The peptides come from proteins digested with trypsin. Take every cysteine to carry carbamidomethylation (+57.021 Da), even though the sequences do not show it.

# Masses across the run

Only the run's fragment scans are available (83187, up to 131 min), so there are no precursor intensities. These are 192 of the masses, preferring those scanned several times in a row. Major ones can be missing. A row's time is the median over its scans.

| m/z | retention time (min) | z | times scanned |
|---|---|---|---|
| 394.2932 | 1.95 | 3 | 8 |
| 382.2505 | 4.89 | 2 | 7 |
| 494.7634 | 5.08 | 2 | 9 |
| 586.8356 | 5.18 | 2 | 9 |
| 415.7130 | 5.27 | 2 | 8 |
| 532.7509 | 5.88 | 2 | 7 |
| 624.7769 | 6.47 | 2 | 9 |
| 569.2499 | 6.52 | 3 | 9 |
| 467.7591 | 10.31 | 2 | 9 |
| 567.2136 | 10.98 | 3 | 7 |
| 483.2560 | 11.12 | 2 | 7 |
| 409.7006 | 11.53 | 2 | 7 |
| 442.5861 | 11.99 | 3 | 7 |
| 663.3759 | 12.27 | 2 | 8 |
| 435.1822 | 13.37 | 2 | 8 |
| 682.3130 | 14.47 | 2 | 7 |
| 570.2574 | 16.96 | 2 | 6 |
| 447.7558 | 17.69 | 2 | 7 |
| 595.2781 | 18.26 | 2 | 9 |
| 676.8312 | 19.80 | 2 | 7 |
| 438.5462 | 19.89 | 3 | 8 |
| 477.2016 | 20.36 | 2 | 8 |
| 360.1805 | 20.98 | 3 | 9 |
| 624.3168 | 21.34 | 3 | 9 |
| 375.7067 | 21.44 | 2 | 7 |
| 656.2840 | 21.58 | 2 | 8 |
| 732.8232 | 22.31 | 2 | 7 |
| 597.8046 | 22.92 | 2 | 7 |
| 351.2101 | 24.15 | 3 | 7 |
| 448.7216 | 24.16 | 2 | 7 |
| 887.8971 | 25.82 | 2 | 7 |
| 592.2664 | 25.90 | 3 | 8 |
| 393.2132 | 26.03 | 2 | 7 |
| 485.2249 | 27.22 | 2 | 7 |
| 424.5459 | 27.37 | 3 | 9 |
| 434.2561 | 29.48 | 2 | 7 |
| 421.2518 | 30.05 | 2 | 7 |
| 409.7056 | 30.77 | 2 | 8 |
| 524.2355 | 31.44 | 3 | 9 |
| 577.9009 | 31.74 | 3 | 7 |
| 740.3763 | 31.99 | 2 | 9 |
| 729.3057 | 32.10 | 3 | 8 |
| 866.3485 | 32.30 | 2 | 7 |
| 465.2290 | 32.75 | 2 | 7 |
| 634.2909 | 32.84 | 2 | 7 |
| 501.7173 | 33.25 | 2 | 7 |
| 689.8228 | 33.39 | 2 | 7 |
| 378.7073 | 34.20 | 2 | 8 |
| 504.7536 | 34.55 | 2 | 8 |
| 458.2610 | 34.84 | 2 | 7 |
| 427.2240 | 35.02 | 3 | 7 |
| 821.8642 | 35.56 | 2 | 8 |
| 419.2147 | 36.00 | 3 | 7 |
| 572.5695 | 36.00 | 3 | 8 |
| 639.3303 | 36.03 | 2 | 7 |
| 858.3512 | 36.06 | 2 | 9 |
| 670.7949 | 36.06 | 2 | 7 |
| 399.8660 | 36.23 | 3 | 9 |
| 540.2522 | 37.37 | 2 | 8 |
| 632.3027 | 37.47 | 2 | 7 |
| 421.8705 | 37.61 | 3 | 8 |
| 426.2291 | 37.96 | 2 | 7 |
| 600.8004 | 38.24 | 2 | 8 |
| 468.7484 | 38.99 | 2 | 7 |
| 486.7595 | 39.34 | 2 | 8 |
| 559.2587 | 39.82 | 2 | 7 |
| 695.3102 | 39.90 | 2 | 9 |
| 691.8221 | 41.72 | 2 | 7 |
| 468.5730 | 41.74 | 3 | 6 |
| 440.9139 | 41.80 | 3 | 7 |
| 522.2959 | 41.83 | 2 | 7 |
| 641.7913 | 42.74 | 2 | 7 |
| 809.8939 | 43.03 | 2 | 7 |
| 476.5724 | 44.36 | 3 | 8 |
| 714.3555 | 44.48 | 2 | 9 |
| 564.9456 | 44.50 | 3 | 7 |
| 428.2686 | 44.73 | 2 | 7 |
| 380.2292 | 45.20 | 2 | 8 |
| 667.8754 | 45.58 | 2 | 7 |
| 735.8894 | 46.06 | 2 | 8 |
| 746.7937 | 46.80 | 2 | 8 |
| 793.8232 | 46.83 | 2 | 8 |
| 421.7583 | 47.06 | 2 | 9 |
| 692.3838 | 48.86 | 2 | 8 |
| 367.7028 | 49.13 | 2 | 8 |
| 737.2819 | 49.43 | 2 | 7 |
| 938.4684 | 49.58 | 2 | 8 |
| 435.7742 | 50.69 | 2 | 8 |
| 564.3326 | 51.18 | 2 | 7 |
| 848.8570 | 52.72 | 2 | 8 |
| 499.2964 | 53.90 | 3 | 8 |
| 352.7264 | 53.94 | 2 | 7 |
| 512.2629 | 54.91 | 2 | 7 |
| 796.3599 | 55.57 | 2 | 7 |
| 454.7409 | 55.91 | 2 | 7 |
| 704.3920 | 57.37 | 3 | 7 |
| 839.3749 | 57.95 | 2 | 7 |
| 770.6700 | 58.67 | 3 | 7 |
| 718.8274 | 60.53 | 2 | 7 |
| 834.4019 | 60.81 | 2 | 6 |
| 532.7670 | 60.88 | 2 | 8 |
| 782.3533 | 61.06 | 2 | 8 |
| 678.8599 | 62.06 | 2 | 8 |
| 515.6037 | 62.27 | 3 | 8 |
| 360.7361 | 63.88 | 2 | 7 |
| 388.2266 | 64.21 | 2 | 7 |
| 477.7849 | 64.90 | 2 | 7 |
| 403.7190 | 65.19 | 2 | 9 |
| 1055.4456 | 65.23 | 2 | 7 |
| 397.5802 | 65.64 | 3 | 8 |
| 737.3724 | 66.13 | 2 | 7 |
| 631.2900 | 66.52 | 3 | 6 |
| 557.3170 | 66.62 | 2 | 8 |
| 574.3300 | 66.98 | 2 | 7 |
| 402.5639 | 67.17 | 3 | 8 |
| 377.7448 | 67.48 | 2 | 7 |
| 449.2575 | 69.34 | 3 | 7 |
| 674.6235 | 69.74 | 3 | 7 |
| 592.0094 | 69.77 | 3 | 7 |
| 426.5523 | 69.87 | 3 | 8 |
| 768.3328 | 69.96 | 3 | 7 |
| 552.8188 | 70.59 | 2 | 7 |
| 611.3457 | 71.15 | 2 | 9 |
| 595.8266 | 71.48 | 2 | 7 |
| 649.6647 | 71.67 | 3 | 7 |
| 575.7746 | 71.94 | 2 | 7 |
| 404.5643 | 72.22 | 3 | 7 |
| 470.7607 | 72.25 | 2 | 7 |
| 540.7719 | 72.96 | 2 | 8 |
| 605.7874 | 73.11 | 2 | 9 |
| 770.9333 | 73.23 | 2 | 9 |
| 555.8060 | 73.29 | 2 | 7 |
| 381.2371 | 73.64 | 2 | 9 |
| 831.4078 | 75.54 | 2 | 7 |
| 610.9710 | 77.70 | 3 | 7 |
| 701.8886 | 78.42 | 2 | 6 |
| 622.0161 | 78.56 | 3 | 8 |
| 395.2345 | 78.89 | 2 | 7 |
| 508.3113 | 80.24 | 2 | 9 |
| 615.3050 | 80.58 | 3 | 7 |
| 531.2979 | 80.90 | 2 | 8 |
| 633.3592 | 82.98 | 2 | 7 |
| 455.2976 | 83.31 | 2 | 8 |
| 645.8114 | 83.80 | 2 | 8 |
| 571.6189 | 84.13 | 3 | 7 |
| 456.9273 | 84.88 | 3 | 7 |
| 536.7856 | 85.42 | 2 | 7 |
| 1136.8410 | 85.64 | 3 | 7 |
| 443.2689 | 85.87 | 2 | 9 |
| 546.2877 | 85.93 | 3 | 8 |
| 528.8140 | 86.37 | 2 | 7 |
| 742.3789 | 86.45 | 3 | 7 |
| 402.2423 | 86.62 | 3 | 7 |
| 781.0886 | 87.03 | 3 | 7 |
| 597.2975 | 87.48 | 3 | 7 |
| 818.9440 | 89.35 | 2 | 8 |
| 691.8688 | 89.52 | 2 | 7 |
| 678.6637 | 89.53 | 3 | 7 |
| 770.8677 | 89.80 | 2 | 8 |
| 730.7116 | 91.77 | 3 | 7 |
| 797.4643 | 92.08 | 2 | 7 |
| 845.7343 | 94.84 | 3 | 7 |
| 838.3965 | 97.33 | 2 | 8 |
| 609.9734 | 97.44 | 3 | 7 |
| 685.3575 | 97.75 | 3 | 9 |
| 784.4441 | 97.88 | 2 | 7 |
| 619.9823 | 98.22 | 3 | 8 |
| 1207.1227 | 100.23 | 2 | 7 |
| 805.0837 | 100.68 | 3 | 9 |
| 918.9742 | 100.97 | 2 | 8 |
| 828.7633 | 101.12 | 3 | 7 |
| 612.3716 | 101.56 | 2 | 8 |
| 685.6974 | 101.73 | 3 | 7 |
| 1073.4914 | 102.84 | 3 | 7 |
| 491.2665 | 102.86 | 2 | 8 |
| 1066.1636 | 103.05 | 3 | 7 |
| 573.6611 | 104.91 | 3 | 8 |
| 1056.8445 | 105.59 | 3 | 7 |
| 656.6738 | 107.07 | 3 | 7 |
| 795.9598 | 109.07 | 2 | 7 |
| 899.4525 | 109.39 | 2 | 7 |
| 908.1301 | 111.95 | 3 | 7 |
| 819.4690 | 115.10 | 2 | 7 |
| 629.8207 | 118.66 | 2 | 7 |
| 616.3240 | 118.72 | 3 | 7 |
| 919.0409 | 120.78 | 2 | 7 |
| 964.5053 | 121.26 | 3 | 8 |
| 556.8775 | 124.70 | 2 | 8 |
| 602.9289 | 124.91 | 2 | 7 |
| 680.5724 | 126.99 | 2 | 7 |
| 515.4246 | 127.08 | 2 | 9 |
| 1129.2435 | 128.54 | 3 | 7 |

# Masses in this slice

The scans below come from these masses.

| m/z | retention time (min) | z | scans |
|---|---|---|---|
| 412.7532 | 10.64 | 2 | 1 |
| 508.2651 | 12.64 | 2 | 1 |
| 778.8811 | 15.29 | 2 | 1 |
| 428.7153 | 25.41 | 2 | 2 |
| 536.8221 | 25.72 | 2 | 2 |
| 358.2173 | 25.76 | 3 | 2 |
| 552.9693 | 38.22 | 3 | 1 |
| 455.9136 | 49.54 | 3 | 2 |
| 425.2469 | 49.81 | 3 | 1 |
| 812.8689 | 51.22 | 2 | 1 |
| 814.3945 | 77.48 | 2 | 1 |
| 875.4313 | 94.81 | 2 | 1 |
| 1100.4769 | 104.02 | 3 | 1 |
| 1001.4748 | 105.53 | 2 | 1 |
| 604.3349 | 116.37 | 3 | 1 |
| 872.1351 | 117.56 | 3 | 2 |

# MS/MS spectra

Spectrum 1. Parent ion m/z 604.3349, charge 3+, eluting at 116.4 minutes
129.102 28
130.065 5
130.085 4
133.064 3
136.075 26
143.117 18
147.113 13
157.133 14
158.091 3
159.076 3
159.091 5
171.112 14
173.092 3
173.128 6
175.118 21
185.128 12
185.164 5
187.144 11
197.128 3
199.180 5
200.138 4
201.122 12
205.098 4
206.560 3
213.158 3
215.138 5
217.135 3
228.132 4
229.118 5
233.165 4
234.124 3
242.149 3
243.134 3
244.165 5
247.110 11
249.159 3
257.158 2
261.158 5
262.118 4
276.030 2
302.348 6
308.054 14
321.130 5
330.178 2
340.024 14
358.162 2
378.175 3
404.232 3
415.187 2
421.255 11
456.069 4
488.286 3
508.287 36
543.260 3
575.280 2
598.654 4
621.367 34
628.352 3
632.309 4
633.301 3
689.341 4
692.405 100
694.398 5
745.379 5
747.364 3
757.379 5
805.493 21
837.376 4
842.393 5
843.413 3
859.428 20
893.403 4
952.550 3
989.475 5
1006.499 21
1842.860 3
Peak annotations: y1 +R at 175.12, y3 +FV at 421.26, y4 +S at 508.29, y5 +I at 621.37, y6 +A at 692.41, y7 +I at 805.49, y8 +F at 952.55, b2 +FG at 205.10, b5 +LEQ at 575.28, b6 +G at 632.31, b7 +I at 745.38, b8 +N at 859.43, b9 +F at 1006.50, y1-NH3 at 158.09, y2-NH3 at 257.16, y3-NH3 at 404.23, b8-NH3 at 842.39, b9-NH3 at 989.48, precursor-NH3+++ at 598.65, int. GL-CO at 143.12, int. IA-CO at 157.13, int. GL at 171.11, int. IS-CO at 173.13, int. IA at 185.13, int. IN-CO at 200.14, int. IS at 201.12, int. LE-CO at 215.14, int. IN at 228.13, int. FI-CO at 233.17, int. NF-CO at 234.12, int. LE at 243.13, int. FI at 261.16, int. NF at 262.12, int. INFI at 488.29
Top candidate: FGLEQGINFIAISFVR, 99%

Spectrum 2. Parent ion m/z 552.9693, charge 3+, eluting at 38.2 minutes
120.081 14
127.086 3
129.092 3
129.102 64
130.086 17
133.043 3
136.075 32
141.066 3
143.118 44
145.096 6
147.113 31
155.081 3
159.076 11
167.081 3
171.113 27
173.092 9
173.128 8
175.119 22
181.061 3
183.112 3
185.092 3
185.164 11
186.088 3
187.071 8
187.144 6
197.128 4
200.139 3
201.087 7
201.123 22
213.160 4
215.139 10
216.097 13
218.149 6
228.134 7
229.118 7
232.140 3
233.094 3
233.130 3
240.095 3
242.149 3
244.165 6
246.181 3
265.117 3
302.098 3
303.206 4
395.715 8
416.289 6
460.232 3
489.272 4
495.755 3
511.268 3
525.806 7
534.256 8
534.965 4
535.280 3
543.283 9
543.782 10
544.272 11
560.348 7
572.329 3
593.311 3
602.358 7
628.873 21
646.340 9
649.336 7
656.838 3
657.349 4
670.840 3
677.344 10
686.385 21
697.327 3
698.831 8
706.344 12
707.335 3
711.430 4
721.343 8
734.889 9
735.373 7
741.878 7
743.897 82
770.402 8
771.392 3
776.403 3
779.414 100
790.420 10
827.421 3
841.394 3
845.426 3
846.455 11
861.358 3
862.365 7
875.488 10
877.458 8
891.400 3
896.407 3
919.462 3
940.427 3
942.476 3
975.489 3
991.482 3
Peak annotations: y1 +K at 147.11, y2 +V at 246.18, y3 +G at 303.21, y4 +I at 416.29, y10++ at 572.33, y11++ +I at 628.87, y12++ +D at 686.39, y13++ +D at 743.90, y14++ +A at 779.41, b2 +VA at 171.11, y1-H2O at 129.10, y1-NH3 at 130.09, y13-H2O++ at 734.89, y13-NH3++ at 735.37, y14-H2O++ at 770.40, a2 at 143.12, int. ADD at 302.10
Top candidate: VADDIQARKDEIGVK, 50%; else VADDIQARKDELGVK, 50%

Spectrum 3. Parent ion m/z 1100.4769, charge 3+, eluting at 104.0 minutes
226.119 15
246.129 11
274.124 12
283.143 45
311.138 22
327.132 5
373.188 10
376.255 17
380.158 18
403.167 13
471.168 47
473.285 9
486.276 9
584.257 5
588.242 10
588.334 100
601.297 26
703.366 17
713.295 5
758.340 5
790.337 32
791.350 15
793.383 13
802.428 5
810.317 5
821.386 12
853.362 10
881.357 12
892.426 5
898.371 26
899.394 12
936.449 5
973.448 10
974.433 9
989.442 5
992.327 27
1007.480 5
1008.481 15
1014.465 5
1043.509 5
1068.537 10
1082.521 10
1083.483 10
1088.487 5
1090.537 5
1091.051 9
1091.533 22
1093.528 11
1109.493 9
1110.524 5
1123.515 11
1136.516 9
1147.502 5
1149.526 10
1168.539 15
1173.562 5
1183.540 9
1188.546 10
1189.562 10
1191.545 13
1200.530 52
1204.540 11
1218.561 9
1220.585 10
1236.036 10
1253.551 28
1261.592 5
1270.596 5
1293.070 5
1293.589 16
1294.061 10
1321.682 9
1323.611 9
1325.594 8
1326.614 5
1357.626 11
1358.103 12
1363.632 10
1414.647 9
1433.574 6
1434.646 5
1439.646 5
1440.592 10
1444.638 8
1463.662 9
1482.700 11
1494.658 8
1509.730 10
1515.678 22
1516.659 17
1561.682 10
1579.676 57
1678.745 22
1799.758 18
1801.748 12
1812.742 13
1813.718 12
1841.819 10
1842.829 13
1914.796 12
Peak annotations: y3 +TKK at 376.26, y5 +PD at 588.33, y6 +D at 703.37, y7 +V at 802.43, y9 +CM[Oxidation] at 1109.49, y11 +GS at 1253.55, y14 +PND at 1579.68, y14++ at 790.34, y16 +GY at 1799.76, y17 +D at 1914.80, y21++ at 1200.53, y22++ +A at 1236.04, y23++ +N at 1293.07, b2 +YF at 311.14, b3 +C at 471.17, b4 +L at 584.26, b5 +E at 713.30, b7 +NA at 898.37, y14-CH4SO at 1515.68, y14-H2O at 1561.68, y14-CH4SO++ at 758.34, y15-CH4SO at 1678.75, b6-NH3 at 810.32, b7-NH3 at 881.36, a2 at 283.14, int. PQ at 226.12, int. CL-CO at 246.13, int. CL at 274.12, int. PND at 327.13, int. PQF at 373.19, int. CLE at 403.17, int. PQFLD at 601.30
Top candidate: YFCLENAPQFLDGYPNDGSCM[Oxidation]VDPDTKK isolated at M+2, 99%

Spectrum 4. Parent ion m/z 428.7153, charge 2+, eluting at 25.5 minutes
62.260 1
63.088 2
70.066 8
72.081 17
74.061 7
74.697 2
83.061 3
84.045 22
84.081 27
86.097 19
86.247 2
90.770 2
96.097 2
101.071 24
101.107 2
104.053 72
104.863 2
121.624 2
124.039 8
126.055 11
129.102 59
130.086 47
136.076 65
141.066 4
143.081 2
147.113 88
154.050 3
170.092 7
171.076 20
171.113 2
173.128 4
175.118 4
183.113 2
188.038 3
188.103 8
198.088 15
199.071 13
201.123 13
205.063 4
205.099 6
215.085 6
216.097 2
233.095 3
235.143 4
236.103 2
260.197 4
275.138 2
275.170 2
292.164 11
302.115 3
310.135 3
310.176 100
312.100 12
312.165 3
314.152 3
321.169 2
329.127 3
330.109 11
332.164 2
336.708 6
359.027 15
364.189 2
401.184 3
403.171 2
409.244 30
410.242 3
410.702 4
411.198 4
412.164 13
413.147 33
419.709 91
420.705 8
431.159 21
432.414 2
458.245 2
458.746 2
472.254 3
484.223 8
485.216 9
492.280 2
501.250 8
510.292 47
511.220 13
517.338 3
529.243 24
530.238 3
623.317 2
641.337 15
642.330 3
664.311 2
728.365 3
Peak annotations: y1 +K at 147.11, y2 +Y at 310.18, y3 +V at 409.24, y4 +T at 510.29, y5 +M at 641.34, y5++ at 321.17, y6 +S at 728.37, b2 +QS at 216.10, y1-H2O at 129.10, y1-NH3 at 130.09, y2-H2O at 292.16, y4-H2O at 492.28, y5-H2O at 623.32, y5-H2O++ at 312.17, b2-H2O at 198.09, b2-NH3 at 199.07, b3-H2O at 329.13, b3-NH3 at 330.11, b4-NH3 at 431.16, b5-H2O at 529.24, a1 at 101.07, a2 at 188.10, precursor-H2O++ at 419.71, int. TV-CO at 173.13, int. TV-H2O at 183.11, int. TV at 201.12, int. MT-CO at 205.10, int. MT-H2O at 215.09, int. MT at 233.10, int. MTV-H2O at 314.15, int. MTV at 332.16, int. TVY at 364.19, Imm-V at 72.08, Imm-T at 74.06, Imm-Q-NH3 at 84.05, Imm-K-NH3 at 84.08, Imm-K at 101.11, Imm-M at 104.05, Imm-Y at 136.08
Top candidate: QSMTVYK, 99%

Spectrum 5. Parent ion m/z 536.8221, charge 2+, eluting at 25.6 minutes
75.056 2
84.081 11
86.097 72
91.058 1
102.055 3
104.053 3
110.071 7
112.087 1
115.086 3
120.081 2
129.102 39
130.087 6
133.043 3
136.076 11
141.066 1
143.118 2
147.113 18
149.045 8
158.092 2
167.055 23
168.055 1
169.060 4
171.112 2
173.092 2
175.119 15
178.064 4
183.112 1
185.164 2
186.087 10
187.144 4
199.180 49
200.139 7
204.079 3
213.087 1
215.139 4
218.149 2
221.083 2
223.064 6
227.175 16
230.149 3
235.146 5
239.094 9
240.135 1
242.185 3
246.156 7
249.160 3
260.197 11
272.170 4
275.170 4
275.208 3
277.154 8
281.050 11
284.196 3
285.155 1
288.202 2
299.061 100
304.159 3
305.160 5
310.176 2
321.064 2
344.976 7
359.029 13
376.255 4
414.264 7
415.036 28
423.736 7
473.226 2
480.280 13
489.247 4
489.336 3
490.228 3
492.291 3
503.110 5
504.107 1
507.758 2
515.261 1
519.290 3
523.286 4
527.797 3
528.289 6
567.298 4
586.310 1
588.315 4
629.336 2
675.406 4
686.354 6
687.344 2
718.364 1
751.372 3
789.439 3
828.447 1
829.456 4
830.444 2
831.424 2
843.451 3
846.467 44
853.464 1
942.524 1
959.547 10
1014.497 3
Peak annotations: y1 +K at 147.11, y2 +K at 275.21, y3 +T at 376.26, y4 +L at 489.34, y6 +GE at 675.41, y7 +N at 789.44, y8 +G at 846.47, y8++ at 423.74, y9 +L at 959.55, y9++ at 480.28, b2 +IL at 227.18, b3 +G at 284.20, y1-H2O at 129.10, y1-NH3 at 130.09, y8-H2O at 828.45, y9-NH3 at 942.52, a2 at 199.18, int. LGN at 285.16, Imm-K-NH3 at 84.08, Imm-L/I at 86.10, Imm-E at 102.06
Top candidate: ILGNGELTKK, 99%

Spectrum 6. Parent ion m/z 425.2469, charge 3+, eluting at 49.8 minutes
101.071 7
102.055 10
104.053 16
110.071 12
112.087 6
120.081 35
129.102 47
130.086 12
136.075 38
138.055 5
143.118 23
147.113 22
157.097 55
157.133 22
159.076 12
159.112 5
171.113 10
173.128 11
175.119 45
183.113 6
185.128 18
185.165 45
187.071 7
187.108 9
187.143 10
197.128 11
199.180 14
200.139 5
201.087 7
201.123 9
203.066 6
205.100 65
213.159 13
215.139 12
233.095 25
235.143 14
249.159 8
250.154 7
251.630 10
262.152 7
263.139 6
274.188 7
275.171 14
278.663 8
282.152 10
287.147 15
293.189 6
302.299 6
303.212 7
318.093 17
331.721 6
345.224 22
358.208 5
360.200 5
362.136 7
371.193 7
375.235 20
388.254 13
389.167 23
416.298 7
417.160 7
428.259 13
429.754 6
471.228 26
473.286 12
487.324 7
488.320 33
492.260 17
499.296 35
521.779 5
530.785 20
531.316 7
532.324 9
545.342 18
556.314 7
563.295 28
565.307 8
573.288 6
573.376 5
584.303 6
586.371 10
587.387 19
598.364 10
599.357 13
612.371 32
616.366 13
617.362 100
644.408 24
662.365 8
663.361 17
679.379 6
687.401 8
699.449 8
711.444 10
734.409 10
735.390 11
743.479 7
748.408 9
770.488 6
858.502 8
Peak annotations: y1 +K at 147.11, y2 +R at 303.21, y3 +I at 416.30, y4 +E at 545.34, y5 +V at 644.41, y6 +V at 743.48, y7 +D at 858.50, y7++ at 429.75, y9++ +SD at 530.79, b2 +LV at 213.16, y1-H2O at 129.10, y1-NH3 at 130.09, y3-NH3++ at 200.14, y9-H2O++ at 521.78, a2 at 185.17, Imm-E at 102.06, Imm-R-NH3 at 112.09
Top candidate: LVSDDVVEIRK isolated at M+1, 45%; else LVSDDVVELRK isolated at M+1, 45%

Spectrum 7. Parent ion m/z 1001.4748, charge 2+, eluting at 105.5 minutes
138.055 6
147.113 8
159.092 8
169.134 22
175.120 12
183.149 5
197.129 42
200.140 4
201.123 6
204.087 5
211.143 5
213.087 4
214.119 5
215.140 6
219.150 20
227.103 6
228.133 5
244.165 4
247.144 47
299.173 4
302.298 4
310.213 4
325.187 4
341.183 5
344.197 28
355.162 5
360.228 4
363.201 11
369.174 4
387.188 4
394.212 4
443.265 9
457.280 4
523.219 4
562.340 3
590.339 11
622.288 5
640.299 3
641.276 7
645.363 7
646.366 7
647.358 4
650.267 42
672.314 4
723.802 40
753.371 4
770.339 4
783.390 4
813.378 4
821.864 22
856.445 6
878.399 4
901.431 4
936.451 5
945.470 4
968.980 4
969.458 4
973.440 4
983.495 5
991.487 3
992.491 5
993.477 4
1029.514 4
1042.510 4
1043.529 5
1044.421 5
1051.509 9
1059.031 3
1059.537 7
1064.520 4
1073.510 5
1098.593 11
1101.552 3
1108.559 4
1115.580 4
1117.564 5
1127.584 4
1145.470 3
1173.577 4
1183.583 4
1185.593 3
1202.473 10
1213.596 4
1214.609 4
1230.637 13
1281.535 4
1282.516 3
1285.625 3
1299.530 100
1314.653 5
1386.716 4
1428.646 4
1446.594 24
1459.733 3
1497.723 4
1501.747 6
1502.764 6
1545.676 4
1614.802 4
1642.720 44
Peak annotations: y1 +R at 175.12, y3 +ST at 363.20, y6 +EYD at 770.34, y8 +NC at 1044.42, y9 +T at 1145.47, y10 +G at 1202.47, y11 +P at 1299.53, y11++ at 650.27, y12 +F at 1446.59, y12++ at 723.80, y13 +V at 1545.68, y14 +P at 1642.72, y14++ at 821.86, y15++ +I at 878.40, b2 +VF at 247.14, b3 +I at 360.23, b4 +P at 457.28, y11-H2O at 1281.54, y11-NH3 at 1282.52, b11-H2O at 1214.61, a2 at 219.15, int. PV-CO at 169.13, int. IP-CO at 183.15, int. PV at 197.13, int. IP at 211.14, int. IPV at 310.21, int. PVF at 344.20
Top candidate: VFIPVFPGTNCEYDSTR, 99%

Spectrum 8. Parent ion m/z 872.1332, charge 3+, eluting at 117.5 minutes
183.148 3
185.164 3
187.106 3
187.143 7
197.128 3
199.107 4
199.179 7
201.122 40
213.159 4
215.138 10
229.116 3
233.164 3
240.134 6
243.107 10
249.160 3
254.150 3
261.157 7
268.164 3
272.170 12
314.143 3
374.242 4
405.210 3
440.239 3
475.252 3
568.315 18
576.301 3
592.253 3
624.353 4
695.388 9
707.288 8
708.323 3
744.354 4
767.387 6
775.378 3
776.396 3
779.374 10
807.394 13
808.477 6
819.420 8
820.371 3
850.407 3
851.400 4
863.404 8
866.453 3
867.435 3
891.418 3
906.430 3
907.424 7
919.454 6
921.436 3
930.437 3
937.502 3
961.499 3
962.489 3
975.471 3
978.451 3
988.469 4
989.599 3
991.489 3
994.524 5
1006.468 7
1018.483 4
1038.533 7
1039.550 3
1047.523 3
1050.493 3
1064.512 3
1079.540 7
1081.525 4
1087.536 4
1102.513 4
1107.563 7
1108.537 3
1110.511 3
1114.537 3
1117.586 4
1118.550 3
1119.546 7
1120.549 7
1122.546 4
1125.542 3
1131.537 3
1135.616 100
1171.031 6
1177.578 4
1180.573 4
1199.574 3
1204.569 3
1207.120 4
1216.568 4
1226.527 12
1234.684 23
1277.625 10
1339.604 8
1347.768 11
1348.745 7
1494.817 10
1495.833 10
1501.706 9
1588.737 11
Peak annotations: y3 +QHR at 440.24, y5 +LA at 624.35, y6 +A at 695.39, y7 +I at 808.48, y8 +E at 937.50, y10 +PT at 1135.62, y10++ at 568.32, y11 +V at 1234.68, y12 +L at 1347.77, y13 +F at 1494.82, y21++ at 1207.12, b2 +TV at 201.12, b9 at 1006.47, b10 +L at 1119.55, b9-H2O at 988.47, int. LFL at 374.24, int. DVLF at 475.25, b10 iso1 at 1120.55
Top candidate: TVVDFETDVLFLVPTEIALAQHR isolated at M+1, 90%

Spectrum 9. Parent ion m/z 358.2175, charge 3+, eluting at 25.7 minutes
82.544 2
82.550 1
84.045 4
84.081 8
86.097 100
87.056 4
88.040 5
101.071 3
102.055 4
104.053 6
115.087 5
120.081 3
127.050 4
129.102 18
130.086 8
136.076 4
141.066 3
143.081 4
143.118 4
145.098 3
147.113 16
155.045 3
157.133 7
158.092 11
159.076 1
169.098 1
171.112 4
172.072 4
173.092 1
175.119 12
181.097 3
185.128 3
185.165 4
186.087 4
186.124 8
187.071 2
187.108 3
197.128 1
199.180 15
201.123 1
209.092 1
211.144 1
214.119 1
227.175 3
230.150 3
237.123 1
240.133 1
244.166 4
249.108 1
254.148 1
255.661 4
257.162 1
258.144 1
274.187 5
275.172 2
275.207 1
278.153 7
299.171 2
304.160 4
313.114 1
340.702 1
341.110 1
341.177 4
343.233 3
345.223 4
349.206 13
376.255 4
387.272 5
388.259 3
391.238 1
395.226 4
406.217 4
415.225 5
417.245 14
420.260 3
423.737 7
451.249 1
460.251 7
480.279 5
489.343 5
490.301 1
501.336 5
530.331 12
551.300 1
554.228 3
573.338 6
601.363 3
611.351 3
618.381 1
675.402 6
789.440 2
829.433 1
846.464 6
The same neutral mass as scan 5, at another charge and at about the same time. Shared peaks include scan 5's y2, y3, y4, y6, y7, y8, y8++ and y9++.
Peak annotations: y1 +K at 147.11, y2 +K at 275.21, y3 +T at 376.26, y4 +L at 489.34, y5 +E at 618.38, y6 +G at 675.40, y7 +N at 789.44, y7++ at 395.23, y8 +G at 846.46, y8++ at 423.74, y9++ +L at 480.28, b2 +IL at 227.18, y1-H2O at 129.10, y1-NH3 at 130.09, y8-NH3 at 829.43, y8-NH3++ at 415.23, a2 at 199.18, int. LTK at 343.23, Imm-E-H2O at 84.05, Imm-K-NH3 at 84.08, Imm-L/I at 86.10, Imm-N at 87.06, Imm-E at 102.06
Top candidate: ILGNGELTKK, 99%

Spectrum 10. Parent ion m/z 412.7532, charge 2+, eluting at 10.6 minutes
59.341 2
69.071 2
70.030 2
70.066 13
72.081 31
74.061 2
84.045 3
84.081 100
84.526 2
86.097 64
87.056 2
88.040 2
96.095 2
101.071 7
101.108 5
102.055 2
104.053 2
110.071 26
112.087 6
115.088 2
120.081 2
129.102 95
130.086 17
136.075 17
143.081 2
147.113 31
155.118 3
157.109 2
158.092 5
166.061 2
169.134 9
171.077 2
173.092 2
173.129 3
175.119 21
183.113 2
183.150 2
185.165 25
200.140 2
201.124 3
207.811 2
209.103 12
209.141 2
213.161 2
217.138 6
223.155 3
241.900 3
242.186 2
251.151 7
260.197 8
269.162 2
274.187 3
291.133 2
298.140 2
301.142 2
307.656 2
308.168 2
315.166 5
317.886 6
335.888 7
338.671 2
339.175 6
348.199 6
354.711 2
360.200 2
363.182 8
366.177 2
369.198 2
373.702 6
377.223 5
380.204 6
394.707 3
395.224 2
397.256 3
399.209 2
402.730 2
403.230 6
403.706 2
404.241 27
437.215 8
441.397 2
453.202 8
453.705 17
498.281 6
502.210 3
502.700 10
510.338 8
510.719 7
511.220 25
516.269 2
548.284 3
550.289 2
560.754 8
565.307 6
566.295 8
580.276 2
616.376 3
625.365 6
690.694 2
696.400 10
Peak annotations: y1 +K at 147.11, y2 +L at 260.20, y3 +H at 397.26, y4 +I at 510.34, y5 +D at 625.37, y6 +A at 696.40, b2 +KA at 200.14, b3 +D at 315.17, b5 +IH at 565.31, y1-H2O at 129.10, y1-NH3 at 130.09, y2-H2O at 242.19, b2-NH3 at 183.11, b3-NH3 at 298.14, b5-NH3 at 548.28, a1 at 101.11, precursor-NH3++ at 404.24, int. DIH at 366.18, int. ADIH at 437.22, Imm-K-NH3 at 84.08, Imm-L/I at 86.10, Imm-D at 88.04, Imm-H at 110.07
Top candidate: KADIHLK, 99%

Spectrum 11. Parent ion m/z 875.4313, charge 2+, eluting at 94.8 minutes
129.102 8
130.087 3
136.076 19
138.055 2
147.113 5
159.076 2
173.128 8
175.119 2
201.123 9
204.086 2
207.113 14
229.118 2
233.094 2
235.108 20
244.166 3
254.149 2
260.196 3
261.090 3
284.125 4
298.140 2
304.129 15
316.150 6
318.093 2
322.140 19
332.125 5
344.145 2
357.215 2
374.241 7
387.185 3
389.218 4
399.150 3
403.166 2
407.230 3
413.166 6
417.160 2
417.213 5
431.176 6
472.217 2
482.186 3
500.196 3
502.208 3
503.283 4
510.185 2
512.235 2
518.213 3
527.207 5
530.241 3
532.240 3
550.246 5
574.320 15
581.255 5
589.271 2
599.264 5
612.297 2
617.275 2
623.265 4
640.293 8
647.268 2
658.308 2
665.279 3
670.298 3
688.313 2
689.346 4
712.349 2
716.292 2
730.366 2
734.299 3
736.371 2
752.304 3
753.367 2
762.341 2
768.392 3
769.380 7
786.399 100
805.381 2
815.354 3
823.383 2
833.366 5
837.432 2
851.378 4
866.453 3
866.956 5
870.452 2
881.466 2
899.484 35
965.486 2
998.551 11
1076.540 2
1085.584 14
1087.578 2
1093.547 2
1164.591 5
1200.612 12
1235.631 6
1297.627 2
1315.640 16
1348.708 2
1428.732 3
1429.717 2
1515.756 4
Peak annotations: y1 +K at 147.11, y2 +L at 260.20, y3 +N at 374.24, y4 +E at 503.28, y5 +A at 574.32, y6 +D at 689.35, y7 +P at 786.40, y8 +I at 899.48, y9 +V at 998.55, y10 +S at 1085.58, y11 +D at 1200.61, y12 +D at 1315.64, y13 +L at 1428.73, y14 +S at 1515.76, b2 +YA at 235.11, b3 +S at 322.14, b5 +LD at 550.25, b6 +D at 665.28, b7 +S at 752.30, b8 +V at 851.38, y1-H2O at 129.10, y1-NH3 at 130.09, y3-NH3 at 357.22, y7-H2O at 768.39, y7-NH3 at 769.38, y8-H2O at 881.47, y12-H2O at 1297.63, b3-H2O at 304.13, b4-H2O at 417.21, b5-H2O at 532.24, b6-H2O at 647.27, b7-H2O at 734.30, b8-H2O at 833.37, a2 at 207.11, a8 at 823.38, int. AS at 159.08, int. SL-CO at 173.13, int. SL at 201.12, int. LD at 229.12, int. PDA at 284.13, int. SLD-H2O at 298.14, int. SLD at 316.15, int. DDS at 318.09, int. LDD at 344.15, int. ASLD at 387.19, int. PDAE at 413.17, int. DDSV at 417.16, int. SLDD at 431.18, int. PDAEN at 527.21, int. PDAENL at 640.29, Imm-Y at 136.08
Top candidate: YASLDDSVIPDAENLK, 99%

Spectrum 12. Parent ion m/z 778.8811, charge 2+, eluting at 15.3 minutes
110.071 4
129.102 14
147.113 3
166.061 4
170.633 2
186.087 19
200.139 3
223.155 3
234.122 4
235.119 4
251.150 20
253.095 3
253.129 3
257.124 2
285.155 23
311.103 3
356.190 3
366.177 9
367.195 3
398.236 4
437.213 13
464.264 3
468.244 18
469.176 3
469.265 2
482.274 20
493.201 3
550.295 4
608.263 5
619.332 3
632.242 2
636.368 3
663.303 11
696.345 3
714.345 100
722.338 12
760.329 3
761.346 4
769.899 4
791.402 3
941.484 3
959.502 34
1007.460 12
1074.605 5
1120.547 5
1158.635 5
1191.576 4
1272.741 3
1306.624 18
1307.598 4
Peak annotations: y1 +K at 147.11, y7 at 791.40, y9 +SE at 1007.46, y10 +I at 1120.55, y11 +A at 1191.58, y12 +D at 1306.62, y13++ +H at 722.34, b2 +LH at 251.15, b3 +D at 366.18, b4 +A at 437.21, b5 +I at 550.30, y1-H2O at 129.10, a2 at 223.16, Imm-H at 110.07
Top candidate: LHDAISESAKDNEK, 99%

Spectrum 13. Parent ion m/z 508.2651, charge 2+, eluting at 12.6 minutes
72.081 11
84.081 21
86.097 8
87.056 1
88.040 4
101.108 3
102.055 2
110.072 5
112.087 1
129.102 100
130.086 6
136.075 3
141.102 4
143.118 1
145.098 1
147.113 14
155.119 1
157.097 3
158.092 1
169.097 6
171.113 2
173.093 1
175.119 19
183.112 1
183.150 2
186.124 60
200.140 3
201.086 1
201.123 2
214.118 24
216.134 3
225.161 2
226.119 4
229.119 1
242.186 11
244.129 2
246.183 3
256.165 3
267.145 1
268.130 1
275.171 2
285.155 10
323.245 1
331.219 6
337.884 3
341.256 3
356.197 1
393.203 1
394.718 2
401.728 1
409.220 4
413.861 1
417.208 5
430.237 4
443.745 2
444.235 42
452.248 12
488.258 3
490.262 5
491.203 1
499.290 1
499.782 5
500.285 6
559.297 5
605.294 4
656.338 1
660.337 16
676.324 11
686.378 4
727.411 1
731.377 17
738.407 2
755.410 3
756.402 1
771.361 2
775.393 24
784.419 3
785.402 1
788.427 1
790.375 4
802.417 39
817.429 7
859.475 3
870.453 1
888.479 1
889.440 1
Peak annotations: y1 +R at 175.12, y4 +NAQ at 488.26, y5 +A at 559.30, y6 +T at 660.34, y7 +A at 731.38, y8 +A at 802.42, b2 +NV at 214.12, b3 +A at 285.16, b4 +A at 356.20, y1-NH3 at 158.09, y8-NH3++ at 393.20, b3-H2O at 267.15, b3-NH3 at 268.13, a1 at 87.06, a2 at 186.12, int. AAT-H2O at 226.12, int. AAT at 244.13, Imm-V at 72.08, Imm-R-NH3 at 112.09
Top candidate: NVAATANAQR, 80%
Apparently also in the isolation window: LKVADNTGAK/2 at m/z 508.79, with y1 at 147.11, b2 at 242.19, y3 at 275.17, b3 at 341.26, y5 at 490.26, y7 at 676.32, y8 at 775.39

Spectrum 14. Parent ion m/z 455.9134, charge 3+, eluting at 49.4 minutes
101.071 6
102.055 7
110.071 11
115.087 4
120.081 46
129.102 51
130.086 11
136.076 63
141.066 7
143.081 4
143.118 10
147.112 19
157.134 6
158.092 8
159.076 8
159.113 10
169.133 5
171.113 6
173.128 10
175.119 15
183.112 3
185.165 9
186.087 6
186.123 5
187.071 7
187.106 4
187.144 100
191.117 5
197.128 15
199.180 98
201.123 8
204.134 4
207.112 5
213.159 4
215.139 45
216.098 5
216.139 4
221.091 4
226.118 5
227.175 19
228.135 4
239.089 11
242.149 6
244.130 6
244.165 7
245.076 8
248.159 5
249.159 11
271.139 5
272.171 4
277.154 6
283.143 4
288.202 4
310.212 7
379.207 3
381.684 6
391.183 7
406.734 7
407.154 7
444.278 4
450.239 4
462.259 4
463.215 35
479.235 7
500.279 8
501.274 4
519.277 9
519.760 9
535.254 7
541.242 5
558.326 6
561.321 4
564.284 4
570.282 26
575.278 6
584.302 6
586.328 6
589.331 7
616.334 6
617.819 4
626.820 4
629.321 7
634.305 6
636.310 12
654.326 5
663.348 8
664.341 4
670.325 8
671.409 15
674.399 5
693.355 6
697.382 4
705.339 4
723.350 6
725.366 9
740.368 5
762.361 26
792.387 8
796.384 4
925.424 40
Peak annotations: y3 +KED at 391.18, y4 +K at 519.28, y5 +D at 634.31, y6 +A at 705.34, y7 +G at 762.36, y7++ at 381.68, y8 +Y at 925.42, y8++ at 463.22, y9++ +L at 519.76, y10++ +T at 570.28, y11++ +I at 626.82, b2 +LI at 227.18, y2-H2O at 245.08, y11-H2O++ at 617.82, b3-H2O at 310.21, a2 at 199.18, precursor-NH3+++ at 450.24, int. YGAD at 407.15, Imm-E at 102.06, Imm-Y at 136.08
Top candidate: LITLYGADKKED, 99%

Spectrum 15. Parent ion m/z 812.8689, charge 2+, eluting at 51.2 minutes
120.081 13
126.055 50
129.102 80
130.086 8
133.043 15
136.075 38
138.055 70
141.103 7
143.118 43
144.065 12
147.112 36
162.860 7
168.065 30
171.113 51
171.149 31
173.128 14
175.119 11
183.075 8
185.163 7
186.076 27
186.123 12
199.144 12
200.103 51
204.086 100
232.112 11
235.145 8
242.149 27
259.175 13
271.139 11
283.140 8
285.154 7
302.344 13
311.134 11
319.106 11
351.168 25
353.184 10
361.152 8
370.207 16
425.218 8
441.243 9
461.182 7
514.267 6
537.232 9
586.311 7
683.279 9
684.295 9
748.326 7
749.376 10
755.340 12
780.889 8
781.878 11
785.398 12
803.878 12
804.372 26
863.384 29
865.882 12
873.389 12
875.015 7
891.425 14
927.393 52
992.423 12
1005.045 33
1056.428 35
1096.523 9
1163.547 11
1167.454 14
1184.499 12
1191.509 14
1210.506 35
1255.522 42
Peak annotations: y1 +K at 147.11, y3 +GM[Oxidation] at 351.17, y5 +AD at 537.23, y6 +F at 684.30, y7 +A at 755.34, y9 +GD at 927.39, y10 +E at 1056.43, y12 +AQ at 1255.52, b2 +GL at 171.11, b3 +A at 242.15, b4 +Q at 370.21, b5 +A at 441.24, y1-H2O at 129.10, y1-NH3 at 130.09, y9-CH4SO at 863.38, y10-CH4SO at 992.42, y11-NH3 at 1167.45, b4-NH3 at 353.18, a2 at 143.12, int. AQA at 271.14, Imm-F at 120.08
Top candidate: GLAQAQEGDAFADGM[Oxidation]K, 99%

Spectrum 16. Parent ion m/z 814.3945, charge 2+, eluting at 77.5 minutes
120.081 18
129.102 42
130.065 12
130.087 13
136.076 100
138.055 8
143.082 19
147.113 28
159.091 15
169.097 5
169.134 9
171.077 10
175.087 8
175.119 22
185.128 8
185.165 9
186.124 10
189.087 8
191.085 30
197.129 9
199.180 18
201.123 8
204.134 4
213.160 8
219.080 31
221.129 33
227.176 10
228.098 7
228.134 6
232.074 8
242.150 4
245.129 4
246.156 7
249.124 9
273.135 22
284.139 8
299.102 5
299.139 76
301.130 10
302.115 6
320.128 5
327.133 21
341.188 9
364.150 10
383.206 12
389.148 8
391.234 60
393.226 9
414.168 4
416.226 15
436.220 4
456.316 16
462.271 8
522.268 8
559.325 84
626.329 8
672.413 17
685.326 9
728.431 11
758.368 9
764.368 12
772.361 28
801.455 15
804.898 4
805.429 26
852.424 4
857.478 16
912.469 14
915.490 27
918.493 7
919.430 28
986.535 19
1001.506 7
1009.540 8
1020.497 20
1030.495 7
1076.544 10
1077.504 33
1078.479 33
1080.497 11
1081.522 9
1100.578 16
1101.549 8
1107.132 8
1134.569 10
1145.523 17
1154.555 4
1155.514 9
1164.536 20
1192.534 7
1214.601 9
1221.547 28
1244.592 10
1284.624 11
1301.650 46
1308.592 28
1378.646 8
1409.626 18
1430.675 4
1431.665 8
Peak annotations: y1 +K at 147.11, y3 +PF at 391.23, y4 +A at 462.27, y5 +P at 559.33, y6 +L at 672.41, y7 +E at 801.46, y8 +N at 915.49, y9 +A at 986.54, y10 +N at 1100.58, y11 +N at 1214.60, y12 +S at 1301.65, b2 +YY at 327.13, b3 +S at 414.17, y1-H2O at 129.10, y1-NH3 at 130.09, y12-NH3 at 1284.62, a2 at 299.14, Imm-F at 120.08, Imm-Y at 136.08
Top candidate: YYSNNANELPAPFK, 99%
Apparently also in the isolation window: TFDENYESANPLVK/2 at m/z 813.89, with b2 at 249.12, b3 at 364.15, y4 at 456.32, y7 at 728.43, y8 at 857.48, y12 at 1378.65

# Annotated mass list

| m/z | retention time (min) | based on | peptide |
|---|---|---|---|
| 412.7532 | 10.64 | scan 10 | KADIHLK |
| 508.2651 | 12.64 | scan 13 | NVAATANAQR (uncertain) |
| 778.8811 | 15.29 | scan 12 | LHDAISESAKDNEK |
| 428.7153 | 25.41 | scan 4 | QSMTVYK |
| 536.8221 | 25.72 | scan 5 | ILGNGELTKK |
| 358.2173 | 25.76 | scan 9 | ILGNGELTKK |
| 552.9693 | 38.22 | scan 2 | VADDIQARKDEIGVK (I or L uncertain) |
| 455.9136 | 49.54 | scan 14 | LITLYGADKKED |
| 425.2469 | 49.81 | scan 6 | LVSDDVVEIRK isolated at M+1 (I or L uncertain) |
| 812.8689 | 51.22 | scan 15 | GLAQAQEGDAFADGM[Oxidation]K |
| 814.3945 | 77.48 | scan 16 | YYSNNANELPAPFK |
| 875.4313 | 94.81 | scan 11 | YASLDDSVIPDAENLK |
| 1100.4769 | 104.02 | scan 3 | YFCLENAPQFLDGYPNDGSCM[Oxidation]VDPDTKK isolated at M+2 |
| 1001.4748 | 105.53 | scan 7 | VFIPVFPGTNCEYDSTR |
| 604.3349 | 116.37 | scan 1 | FGLEQGINFIAISFVR |
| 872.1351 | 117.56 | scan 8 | TVVDFETDVLFLVPTEIALAQHR isolated at M+1 |